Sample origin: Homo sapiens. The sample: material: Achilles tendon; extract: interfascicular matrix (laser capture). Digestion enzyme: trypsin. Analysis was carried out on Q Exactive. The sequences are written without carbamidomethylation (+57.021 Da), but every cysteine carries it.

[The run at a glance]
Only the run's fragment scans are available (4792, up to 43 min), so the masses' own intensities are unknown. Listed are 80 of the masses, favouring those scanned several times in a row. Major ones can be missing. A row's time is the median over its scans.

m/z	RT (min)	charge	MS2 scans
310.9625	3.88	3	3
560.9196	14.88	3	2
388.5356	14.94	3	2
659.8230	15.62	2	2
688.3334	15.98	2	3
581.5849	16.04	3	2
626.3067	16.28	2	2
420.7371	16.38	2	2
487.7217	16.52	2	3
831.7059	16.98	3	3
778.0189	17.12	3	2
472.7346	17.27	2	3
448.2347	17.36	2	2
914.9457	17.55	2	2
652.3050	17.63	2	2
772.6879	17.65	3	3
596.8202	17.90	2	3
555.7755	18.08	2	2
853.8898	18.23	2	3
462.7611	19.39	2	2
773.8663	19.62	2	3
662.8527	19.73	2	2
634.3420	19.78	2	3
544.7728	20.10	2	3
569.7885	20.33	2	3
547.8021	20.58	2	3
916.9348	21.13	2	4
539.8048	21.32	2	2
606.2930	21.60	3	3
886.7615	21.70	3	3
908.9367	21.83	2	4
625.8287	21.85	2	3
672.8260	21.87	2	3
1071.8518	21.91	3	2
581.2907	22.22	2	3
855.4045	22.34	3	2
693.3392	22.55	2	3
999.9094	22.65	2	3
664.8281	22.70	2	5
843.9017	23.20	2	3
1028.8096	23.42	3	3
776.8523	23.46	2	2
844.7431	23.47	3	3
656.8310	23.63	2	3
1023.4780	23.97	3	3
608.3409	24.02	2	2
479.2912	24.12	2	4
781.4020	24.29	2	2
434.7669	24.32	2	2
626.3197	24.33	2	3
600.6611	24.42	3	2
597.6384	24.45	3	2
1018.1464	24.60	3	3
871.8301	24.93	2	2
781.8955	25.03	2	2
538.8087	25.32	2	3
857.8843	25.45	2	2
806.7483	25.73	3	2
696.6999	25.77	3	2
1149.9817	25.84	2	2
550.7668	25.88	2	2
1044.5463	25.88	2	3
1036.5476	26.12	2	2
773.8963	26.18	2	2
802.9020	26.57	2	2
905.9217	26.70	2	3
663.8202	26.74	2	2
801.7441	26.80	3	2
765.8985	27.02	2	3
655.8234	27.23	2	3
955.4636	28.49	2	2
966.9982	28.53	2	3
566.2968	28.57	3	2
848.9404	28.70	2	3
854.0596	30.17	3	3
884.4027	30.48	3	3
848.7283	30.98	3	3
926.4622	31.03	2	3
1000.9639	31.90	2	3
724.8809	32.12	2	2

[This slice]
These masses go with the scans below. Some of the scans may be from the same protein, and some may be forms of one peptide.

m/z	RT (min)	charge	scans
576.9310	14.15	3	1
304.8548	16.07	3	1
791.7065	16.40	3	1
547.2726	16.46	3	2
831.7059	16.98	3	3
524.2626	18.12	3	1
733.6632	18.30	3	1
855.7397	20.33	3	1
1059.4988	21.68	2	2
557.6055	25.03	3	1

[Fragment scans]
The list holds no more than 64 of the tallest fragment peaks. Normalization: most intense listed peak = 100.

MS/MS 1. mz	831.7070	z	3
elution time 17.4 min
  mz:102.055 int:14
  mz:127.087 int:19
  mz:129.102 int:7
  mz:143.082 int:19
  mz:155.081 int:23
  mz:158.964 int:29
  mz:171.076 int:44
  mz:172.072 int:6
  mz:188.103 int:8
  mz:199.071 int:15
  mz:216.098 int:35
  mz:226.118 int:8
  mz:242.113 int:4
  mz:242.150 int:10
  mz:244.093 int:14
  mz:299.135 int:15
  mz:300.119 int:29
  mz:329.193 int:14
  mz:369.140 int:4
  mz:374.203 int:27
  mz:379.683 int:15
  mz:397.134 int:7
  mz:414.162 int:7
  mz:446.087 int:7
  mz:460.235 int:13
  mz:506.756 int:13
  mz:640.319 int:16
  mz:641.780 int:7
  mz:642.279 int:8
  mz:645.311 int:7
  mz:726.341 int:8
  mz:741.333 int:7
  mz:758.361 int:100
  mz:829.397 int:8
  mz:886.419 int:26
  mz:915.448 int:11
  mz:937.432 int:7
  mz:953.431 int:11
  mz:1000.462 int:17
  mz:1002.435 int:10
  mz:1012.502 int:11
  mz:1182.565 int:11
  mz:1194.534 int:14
Best candidate: GDAGPAGPKGEP[+15.9949]GSP[+15.9949]GENGAP[+15.9949]GQMGPR
Reliability: 25%
Other possibilities: GDAGP[+15.9949]AGPKGEPGSP[+15.9949]GENGAP[+15.9949]GQMGPR, 10%
The fragments leave the site open.
Source protein: Collagen alpha-1(I) chain (COL1A1, P02452), if the peptide is right
Assignments for the first candidate:
m/z 102.055: immonium E
m/z 127.087: internal GP-CO
m/z 143.082: internal P[+15.9949]G-CO
m/z 155.081: internal GP
m/z 171.076: internal P[+15.9949]G
m/z 172.072: internal NG
m/z 216.098: a3
m/z 226.118: internal AGP
m/z 242.113: internal GAP[+15.9949]
m/z 244.093: b3
m/z 299.135: internal P[+15.9949]GQ
m/z 300.119: internal GEP[+15.9949]
m/z 329.193: y3
m/z 379.683: y7^2
m/z 414.162: internal P[+15.9949]GEN
m/z 460.235: y4
m/z 641.780: y13-NH3^2
m/z 642.279: y13-NH3^2 13C
m/z 645.311: y6
m/z 741.333: y7-NH3
m/z 758.361: y7
m/z 829.397: y8
m/z 886.419: y9
m/z 937.432: b11
m/z 1000.462: y10
m/z 1194.534: b14

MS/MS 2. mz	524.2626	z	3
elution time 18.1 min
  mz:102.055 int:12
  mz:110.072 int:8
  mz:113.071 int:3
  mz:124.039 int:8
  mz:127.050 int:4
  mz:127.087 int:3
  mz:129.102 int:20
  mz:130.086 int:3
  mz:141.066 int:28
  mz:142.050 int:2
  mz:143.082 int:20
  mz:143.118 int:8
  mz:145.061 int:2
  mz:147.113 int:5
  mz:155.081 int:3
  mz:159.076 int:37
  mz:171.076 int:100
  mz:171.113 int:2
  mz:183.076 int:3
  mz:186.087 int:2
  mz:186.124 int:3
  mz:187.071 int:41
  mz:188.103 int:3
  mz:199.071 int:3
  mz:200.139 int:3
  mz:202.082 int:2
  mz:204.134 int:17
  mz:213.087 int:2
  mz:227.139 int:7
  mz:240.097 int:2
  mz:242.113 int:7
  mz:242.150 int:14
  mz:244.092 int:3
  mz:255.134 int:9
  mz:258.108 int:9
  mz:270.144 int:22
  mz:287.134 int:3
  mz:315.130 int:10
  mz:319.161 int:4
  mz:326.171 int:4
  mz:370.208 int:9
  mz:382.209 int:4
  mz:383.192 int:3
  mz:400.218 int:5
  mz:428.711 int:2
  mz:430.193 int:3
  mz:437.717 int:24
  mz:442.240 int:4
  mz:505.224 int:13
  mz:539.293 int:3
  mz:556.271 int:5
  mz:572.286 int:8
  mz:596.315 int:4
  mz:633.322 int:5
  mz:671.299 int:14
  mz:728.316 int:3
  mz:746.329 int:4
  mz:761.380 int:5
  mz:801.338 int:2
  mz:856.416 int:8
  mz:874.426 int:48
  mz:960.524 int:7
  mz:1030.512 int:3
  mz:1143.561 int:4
Best candidate: GEAGIP[+15.9949]GVP[+15.9949]GAKGEDGK
Reliability: 90%
Source protein: Collagen alpha-1(III) chain (COL3A1, P02461)
Assignments:
m/z 102.055: immonium E
m/z 129.102: y1-H2O
m/z 130.086: y1-NH3
m/z 147.113: y1
m/z 159.076: a2
m/z 186.124: y2-H2O
m/z 187.071: b2
m/z 204.134: y2
m/z 240.097: b3-H2O
m/z 242.113: internal P[+15.9949]GA
m/z 242.150: internal AGI
m/z 258.108: b3
m/z 270.144: internal P[+15.9949]GV
m/z 287.134: a4
m/z 315.130: b4
m/z 319.161: y3
m/z 370.208: internal P[+15.9949]GAK
m/z 383.192: internal P[+15.9949]GVP[+15.9949]
m/z 428.711: y9-H2O^2
m/z 430.193: y4-H2O
m/z 437.717: y9^2
m/z 505.224: y5
m/z 556.271: internal P[+15.9949]GAKGE
m/z 572.286: y12^2
m/z 633.322: y6
m/z 761.380: y8
m/z 856.416: y9-H2O
m/z 874.426: y9
m/z 1030.512: y11
m/z 1143.561: y12

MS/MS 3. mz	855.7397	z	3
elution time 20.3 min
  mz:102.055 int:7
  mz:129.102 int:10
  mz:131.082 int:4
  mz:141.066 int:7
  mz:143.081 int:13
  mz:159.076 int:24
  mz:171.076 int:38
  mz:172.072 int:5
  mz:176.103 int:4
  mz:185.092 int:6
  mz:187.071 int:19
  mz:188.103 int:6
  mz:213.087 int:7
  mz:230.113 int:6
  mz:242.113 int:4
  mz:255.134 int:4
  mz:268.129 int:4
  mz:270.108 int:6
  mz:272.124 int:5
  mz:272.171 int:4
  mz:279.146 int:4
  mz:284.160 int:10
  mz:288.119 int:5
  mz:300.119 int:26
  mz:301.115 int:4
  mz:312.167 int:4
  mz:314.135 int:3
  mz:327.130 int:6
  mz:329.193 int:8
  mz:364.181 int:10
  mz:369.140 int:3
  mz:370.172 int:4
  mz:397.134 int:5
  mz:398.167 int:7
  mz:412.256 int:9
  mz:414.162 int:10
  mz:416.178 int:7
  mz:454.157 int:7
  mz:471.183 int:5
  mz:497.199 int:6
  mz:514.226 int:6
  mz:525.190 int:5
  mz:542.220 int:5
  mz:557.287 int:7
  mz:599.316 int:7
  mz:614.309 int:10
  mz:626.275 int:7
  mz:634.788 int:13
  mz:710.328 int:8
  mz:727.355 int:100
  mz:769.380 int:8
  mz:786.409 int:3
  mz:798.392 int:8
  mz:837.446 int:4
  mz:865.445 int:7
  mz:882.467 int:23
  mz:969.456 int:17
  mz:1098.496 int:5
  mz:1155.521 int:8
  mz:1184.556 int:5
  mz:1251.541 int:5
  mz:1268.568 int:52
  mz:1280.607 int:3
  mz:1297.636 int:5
Best candidate: GETGAP[+15.9949]GLKGENGLP[+15.9949]GENGAP[+15.9949]GPMGPR
Reliability: 65%
Source protein: Collagen alpha-1(III) chain (COL3A1, P02461), if the peptide is right
Assignments:
m/z 102.055: immonium E
m/z 143.081: internal P[+15.9949]G-CO
m/z 159.076: a2
m/z 171.076: internal P[+15.9949]G
m/z 172.072: internal NG
m/z 185.092: internal AP[+15.9949]
m/z 187.071: b2
m/z 230.113: internal TGA
m/z 242.113: internal GAP[+15.9949]
m/z 268.129: internal P[+15.9949]GP
m/z 270.108: b3-H2O
m/z 272.171: y2
m/z 279.146: y5^2
m/z 284.160: internal P[+15.9949]GL
m/z 288.119: b3
m/z 300.119: internal P[+15.9949]GE
m/z 301.115: internal GEN
m/z 312.167: y3-NH3
m/z 327.130: b4-H2O
m/z 329.193: y3
m/z 364.181: y7^2
m/z 398.167: b5-H2O
m/z 412.256: internal P[+15.9949]GLK
m/z 414.162: internal P[+15.9949]GEN
m/z 416.178: b5
m/z 471.183: internal P[+15.9949]GENG
m/z 542.220: internal P[+15.9949]GENGA
m/z 557.287: y5
m/z 614.309: y6
m/z 626.275: y13-NH3^2
m/z 634.788: y13^2
m/z 710.328: y7-NH3
m/z 727.355: y7
m/z 798.392: y8
m/z 969.456: y10
m/z 1098.496: y11
m/z 1155.521: y12
m/z 1184.556: b13
m/z 1251.541: y13-NH3
m/z 1268.568: y13
m/z 1280.607: b14-NH3
m/z 1297.636: b14

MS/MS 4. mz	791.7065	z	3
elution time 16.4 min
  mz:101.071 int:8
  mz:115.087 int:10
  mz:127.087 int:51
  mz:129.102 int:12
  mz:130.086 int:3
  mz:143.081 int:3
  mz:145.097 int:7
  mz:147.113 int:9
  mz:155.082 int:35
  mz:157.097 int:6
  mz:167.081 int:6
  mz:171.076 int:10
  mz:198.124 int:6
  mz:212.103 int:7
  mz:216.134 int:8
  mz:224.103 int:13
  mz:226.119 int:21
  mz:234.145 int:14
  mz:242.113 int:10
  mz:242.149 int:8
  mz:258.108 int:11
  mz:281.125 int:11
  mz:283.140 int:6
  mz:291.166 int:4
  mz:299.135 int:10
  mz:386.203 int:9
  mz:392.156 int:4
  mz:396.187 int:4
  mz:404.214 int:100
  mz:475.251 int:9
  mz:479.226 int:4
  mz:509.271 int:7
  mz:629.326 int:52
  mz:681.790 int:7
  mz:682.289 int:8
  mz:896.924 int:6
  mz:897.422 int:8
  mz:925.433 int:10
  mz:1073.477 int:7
Best candidate: GPSGPQGP[+15.9949]GGPP[+15.9949]GPKGNSGEPGAP[+15.9949]GSK
Reliability: 60%
Source protein: Collagen alpha-1(I) chain (COL1A1, P02452), if the peptide is right
Assignments:
m/z 101.071: immonium Q
m/z 127.087: a2
m/z 129.102: y1-H2O
m/z 130.086: y1-NH3
m/z 143.081: internal GP[+15.9949]-CO
m/z 147.113: y1
m/z 155.082: b2
m/z 171.076: internal GP[+15.9949]
m/z 198.124: internal PQ-CO
m/z 212.103: internal GGP
m/z 216.134: y2-H2O
m/z 224.103: b3-H2O
m/z 226.119: internal PQ
m/z 234.145: y2
m/z 242.113: b3
m/z 258.108: internal P[+15.9949]GS
m/z 281.125: b4-H2O
m/z 283.140: internal GPQ
m/z 291.166: y3
m/z 299.135: b4
m/z 386.203: y4-H2O
m/z 396.187: b5
m/z 404.214: y4
m/z 475.251: y5
m/z 629.326: y7
m/z 896.924: y20^2
m/z 897.422: y20^2 13C
m/z 925.433: y21^2
m/z 1073.477: y12

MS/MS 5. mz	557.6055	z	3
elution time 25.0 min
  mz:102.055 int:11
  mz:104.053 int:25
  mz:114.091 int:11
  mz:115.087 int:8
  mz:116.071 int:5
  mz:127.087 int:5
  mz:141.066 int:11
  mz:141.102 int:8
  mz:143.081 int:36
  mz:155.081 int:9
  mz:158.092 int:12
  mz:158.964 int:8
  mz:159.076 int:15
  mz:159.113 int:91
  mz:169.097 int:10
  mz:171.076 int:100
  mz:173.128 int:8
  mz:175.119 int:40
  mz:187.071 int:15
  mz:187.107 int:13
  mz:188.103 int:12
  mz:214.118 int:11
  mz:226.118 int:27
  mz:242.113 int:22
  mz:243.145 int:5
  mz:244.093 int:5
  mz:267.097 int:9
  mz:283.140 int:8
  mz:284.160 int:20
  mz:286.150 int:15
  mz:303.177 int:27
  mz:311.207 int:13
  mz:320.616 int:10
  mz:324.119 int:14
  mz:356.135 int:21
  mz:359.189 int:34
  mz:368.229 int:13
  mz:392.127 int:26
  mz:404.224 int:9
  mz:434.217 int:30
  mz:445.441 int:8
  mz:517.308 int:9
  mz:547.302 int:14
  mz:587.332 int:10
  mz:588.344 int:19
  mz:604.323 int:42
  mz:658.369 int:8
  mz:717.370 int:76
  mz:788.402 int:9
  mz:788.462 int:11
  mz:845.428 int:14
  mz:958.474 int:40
Best candidate: GEMGPAGIP[+15.9949]GAP[+15.9949]GLMGAR
Reliability: 75%
Source protein: Collagen alpha-1(III) chain (COL3A1, P02461), if the peptide is right
Assignments:
m/z 102.055: immonium E
m/z 104.053: immonium M
m/z 158.092: y1-NH3
m/z 159.076: a2
m/z 175.119: y1
m/z 187.071: b2
m/z 226.118: internal GPA
m/z 242.113: internal P[+15.9949]GA
m/z 283.140: internal GPAG
m/z 284.160: internal GIP[+15.9949]
m/z 286.150: y3-NH3
m/z 303.177: y3
m/z 359.189: y7^2
m/z 434.217: y4
m/z 547.302: y5
m/z 604.323: y6
m/z 717.370: y7
m/z 788.402: y8
m/z 845.428: y9
m/z 958.474: y10

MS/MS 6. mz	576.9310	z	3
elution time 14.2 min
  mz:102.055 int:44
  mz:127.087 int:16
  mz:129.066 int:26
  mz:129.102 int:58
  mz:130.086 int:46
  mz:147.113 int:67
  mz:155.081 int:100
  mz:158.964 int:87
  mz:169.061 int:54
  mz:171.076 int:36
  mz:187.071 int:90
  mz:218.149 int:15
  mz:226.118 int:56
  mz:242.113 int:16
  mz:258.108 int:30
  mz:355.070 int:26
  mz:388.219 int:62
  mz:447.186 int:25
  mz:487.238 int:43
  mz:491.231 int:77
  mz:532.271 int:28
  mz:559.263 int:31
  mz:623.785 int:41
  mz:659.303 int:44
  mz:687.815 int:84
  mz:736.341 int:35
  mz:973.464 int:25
Best candidate: EGAPGAEGSP[+15.9949]GRDGSP[+15.9949]GAK
Reliability: 70%
Source protein: Collagen alpha-1(I) chain (COL1A1, P02452), if the peptide is right
Assignments:
m/z 102.055: a1
m/z 127.087: internal PG-CO
m/z 129.066: internal GA
m/z 129.102: y1-H2O
m/z 130.086: y1-NH3
m/z 147.113: y1
m/z 155.081: internal PG
m/z 169.061: b2-H2O
m/z 171.076: internal P[+15.9949]G
m/z 187.071: b2
m/z 218.149: y2
m/z 226.118: internal GAP
m/z 242.113: internal P[+15.9949]GA
m/z 258.108: b3
m/z 388.219: y4
m/z 487.238: y10^2
m/z 491.231: y16^3
m/z 532.271: y6
m/z 559.263: y12^2
m/z 623.785: y13^2
m/z 659.303: y14^2
m/z 687.815: y15^2
m/z 736.341: y16^2
m/z 973.464: y10

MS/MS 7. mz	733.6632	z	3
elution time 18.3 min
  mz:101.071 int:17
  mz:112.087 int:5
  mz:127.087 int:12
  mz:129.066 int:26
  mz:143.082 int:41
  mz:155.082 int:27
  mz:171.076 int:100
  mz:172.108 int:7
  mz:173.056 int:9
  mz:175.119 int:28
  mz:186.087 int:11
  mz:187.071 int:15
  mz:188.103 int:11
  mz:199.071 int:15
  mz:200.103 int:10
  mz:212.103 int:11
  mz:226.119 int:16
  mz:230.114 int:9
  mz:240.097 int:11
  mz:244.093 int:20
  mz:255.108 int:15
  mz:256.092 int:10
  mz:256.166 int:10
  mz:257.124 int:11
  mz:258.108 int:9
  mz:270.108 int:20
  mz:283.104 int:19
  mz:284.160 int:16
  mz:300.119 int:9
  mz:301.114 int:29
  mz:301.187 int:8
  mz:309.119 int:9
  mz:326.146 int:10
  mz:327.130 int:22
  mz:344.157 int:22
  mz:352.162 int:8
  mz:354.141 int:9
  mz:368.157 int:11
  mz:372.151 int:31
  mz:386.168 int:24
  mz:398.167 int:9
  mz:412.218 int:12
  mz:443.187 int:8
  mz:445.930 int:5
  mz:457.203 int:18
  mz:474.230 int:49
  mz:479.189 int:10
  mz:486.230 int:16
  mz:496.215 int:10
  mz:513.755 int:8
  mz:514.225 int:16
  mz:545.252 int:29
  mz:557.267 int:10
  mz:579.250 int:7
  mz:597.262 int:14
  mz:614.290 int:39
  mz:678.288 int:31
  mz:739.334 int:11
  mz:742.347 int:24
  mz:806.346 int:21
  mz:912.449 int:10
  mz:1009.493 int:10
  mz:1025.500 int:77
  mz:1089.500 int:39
Best candidate: GDAGAPGAP[+15.9949]GSQGAP[+15.9949]GLQGM[+15.9949]P[+15.9949]GER
Reliability: 35%
Source protein: Collagen alpha-1(I) chain (COL1A1, P02452), if the peptide is right
Assignments:
m/z 101.071: immonium Q
m/z 112.087: immonium R-NH3
m/z 173.056: b2
m/z 175.119: y1
m/z 200.103: internal AGA
m/z 226.119: internal GAP
m/z 240.097: internal P[+15.9949]GS-H2O
m/z 244.093: b3
m/z 257.124: internal QGA
m/z 258.108: internal P[+15.9949]GS
m/z 283.104: b4-H2O
m/z 284.160: internal P[+15.9949]GL
m/z 300.119: internal P[+15.9949]GE
m/z 301.114: b4
m/z 344.157: y3-NH3
m/z 354.141: b5-H2O
m/z 372.151: b5
m/z 386.168: internal P[+15.9949]GSQ
m/z 412.218: internal P[+15.9949]GLQ
m/z 443.187: internal P[+15.9949]GSQG
m/z 457.203: y4-NH3
m/z 474.230: y4
m/z 514.225: internal P[+15.9949]GSQGA
m/z 545.252: y10^2
m/z 557.267: y5-CH4SO
m/z 579.250: b8-H2O
m/z 597.262: b8
m/z 614.290: y6-CH4SO
m/z 678.288: y6
m/z 742.347: y7-CH4SO
m/z 806.346: y7
m/z 912.449: y9-CH4SO
m/z 1025.500: y10-CH4SO
m/z 1089.500: y10

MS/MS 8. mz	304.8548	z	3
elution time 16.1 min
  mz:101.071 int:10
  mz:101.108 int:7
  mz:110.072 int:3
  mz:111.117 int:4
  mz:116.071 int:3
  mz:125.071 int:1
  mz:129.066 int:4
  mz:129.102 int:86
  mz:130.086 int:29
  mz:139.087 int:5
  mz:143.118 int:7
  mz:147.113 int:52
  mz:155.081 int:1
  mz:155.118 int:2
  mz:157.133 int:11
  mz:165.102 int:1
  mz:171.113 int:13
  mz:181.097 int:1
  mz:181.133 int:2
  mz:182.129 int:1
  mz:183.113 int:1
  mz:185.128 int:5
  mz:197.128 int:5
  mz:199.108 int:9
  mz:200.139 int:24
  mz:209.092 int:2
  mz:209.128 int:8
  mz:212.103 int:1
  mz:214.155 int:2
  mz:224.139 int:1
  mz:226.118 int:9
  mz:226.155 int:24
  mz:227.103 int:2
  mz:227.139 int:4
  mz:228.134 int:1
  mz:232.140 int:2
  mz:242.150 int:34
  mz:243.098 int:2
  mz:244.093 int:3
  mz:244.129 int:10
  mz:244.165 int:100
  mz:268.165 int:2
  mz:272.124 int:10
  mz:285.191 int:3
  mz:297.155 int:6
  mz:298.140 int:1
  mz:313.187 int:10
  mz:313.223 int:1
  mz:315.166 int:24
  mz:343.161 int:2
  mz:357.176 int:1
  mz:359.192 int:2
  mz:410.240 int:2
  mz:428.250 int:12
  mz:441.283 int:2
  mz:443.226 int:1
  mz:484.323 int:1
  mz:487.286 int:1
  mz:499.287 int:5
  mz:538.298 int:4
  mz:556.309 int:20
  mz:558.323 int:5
Best candidate: LGAIAKDPK
Reliability: 99%
Source protein: Collagen alpha-2(VI) chain (COL6A2, P12110)
Assignments:
m/z 101.071: internal GA-CO
m/z 101.108: immonium K
m/z 129.066: internal GA
m/z 129.102: y1-H2O
m/z 130.086: y1-NH3
m/z 143.118: a2
m/z 147.113: y1
m/z 157.133: internal AI-CO
m/z 171.113: b2
m/z 185.128: internal AI
m/z 200.139: internal AK
m/z 214.155: a3
m/z 224.139: b3-H2O
m/z 226.155: y2-H2O
m/z 227.139: y2-NH3
m/z 242.150: b3
m/z 244.129: internal KD
m/z 244.165: y2
m/z 313.187: internal GAIA
m/z 313.223: internal IAK
m/z 315.166: internal AKD
m/z 359.192: y3
m/z 428.250: internal IAKD
m/z 487.286: y4
m/z 558.323: y5

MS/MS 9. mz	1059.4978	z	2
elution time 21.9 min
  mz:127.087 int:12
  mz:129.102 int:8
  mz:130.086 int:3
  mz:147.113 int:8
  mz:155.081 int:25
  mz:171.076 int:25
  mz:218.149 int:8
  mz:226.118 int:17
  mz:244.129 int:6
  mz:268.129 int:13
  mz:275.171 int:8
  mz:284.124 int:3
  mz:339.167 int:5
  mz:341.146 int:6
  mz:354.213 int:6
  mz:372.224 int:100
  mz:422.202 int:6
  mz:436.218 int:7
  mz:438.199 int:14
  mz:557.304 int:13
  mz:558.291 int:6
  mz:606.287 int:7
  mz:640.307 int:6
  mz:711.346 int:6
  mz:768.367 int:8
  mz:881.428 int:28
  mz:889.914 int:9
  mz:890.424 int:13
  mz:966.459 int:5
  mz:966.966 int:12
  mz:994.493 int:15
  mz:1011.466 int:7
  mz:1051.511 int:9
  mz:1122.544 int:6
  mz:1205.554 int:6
Best candidate: GEP[+15.9949]GPP[+15.9949]GPAGFAGPPGADGQPGAK
Reliability: 40%
Other possibilities: GEPGPP[+15.9949]GP[+15.9949]AGFAGPPGADGQPGAK, 20%; GEPGP[+15.9949]P[+15.9949]GPAGFAGPPGADGQPGAK, 5%
The fragments leave the site open.
Source protein: Collagen alpha-1(I) chain (COL1A1, P02452), if the peptide is right
Assignments for the first candidate:
m/z 127.087: internal GP-CO
m/z 129.102: y1-H2O
m/z 130.086: y1-NH3
m/z 147.113: y1
m/z 155.081: internal GP
m/z 171.076: internal P[+15.9949]G
m/z 218.149: y2
m/z 226.118: internal QP
m/z 268.129: internal P[+15.9949]GP
m/z 275.171: y3
m/z 339.167: internal P[+15.9949]GPA
m/z 341.146: internal PGAD
m/z 354.213: y4-H2O
m/z 372.224: y4
m/z 436.218: internal PP[+15.9949]GPA
m/z 438.199: internal P[+15.9949]GPP[+15.9949]G
m/z 557.304: y6
m/z 881.428: y20^2
m/z 966.459: y22^2
m/z 994.493: y11
m/z 1051.511: y12
m/z 1122.544: y13

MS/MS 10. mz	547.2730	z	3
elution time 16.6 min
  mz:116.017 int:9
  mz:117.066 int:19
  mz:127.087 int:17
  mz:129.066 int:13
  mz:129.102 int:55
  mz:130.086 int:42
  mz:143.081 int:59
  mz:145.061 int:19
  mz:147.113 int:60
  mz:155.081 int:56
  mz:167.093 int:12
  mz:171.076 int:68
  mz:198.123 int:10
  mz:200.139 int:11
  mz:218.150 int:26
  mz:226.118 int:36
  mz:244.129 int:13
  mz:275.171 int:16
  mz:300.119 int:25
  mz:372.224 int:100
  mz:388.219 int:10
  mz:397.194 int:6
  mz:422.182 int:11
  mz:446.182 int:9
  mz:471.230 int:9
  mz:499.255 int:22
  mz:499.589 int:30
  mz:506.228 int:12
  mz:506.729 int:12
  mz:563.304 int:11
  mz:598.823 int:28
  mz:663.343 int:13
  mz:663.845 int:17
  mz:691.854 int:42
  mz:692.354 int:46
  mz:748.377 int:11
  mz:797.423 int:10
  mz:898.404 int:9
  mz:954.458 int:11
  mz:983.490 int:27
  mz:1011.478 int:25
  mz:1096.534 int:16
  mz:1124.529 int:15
Best candidate: GSP[+15.9949]GEAGRP[+15.9949]GEAGLPGAK
Reliability: 65%
Other possibilities: GSP[+15.9949]GEAGRPGEAGLP[+15.9949]GAK, 5%
The fragments leave the site open.
Source protein: Collagen alpha-1(I) chain (COL1A1, P02452), if the peptide is right
Assignments for the first candidate:
m/z 117.066: a2
m/z 129.102: y1-H2O
m/z 130.086: y1-NH3
m/z 145.061: b2
m/z 147.113: y1
m/z 200.139: y2-H2O
m/z 218.150: y2
m/z 226.118: internal PGA
m/z 275.171: y3
m/z 300.119: internal P[+15.9949]GE
m/z 372.224: y4
m/z 499.255: y16^3
m/z 499.589: y16^3 13C
m/z 563.304: y12^2
m/z 598.823: y13^2
m/z 663.343: y14^2
m/z 663.845: y14^2 13C
m/z 691.854: y15^2
m/z 692.354: y15^2 13C
m/z 748.377: y16^2
m/z 898.404: b10

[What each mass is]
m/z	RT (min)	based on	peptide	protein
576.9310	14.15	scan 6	EGAPGAEGSP[+15.9949]GRDGSP[+15.9949]GAK (uncertain)	COL1A1, if the peptide is right
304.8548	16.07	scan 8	LGAIAKDPK	COL6A2
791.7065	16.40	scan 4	GPSGPQGP[+15.9949]GGPP[+15.9949]GPKGNSGEPGAP[+15.9949]GSK (uncertain)	COL1A1, if the peptide is right
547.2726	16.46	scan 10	GSP[+15.9949]GEAGRP[+15.9949]GEAGLPGAK (uncertain)	COL1A1, if the peptide is right
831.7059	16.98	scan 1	GDAGPAGPKGEP[+15.9949]GSP[+15.9949]GENGAP[+15.9949]GQMGPR (only a guess)	COL1A1, if the peptide is right
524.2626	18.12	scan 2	GEAGIP[+15.9949]GVP[+15.9949]GAKGEDGK	COL3A1
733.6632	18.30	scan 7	GDAGAPGAP[+15.9949]GSQGAP[+15.9949]GLQGM[+15.9949]P[+15.9949]GER (only a guess)	COL1A1, if the peptide is right
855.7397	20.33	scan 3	GETGAP[+15.9949]GLKGENGLP[+15.9949]GENGAP[+15.9949]GPMGPR (uncertain)	COL3A1, if the peptide is right
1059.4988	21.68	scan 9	GEP[+15.9949]GPP[+15.9949]GPAGFAGPPGADGQPGAK (only a guess)	COL1A1, if the peptide is right
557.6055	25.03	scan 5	GEMGPAGIP[+15.9949]GAP[+15.9949]GLMGAR (uncertain)	COL3A1, if the peptide is right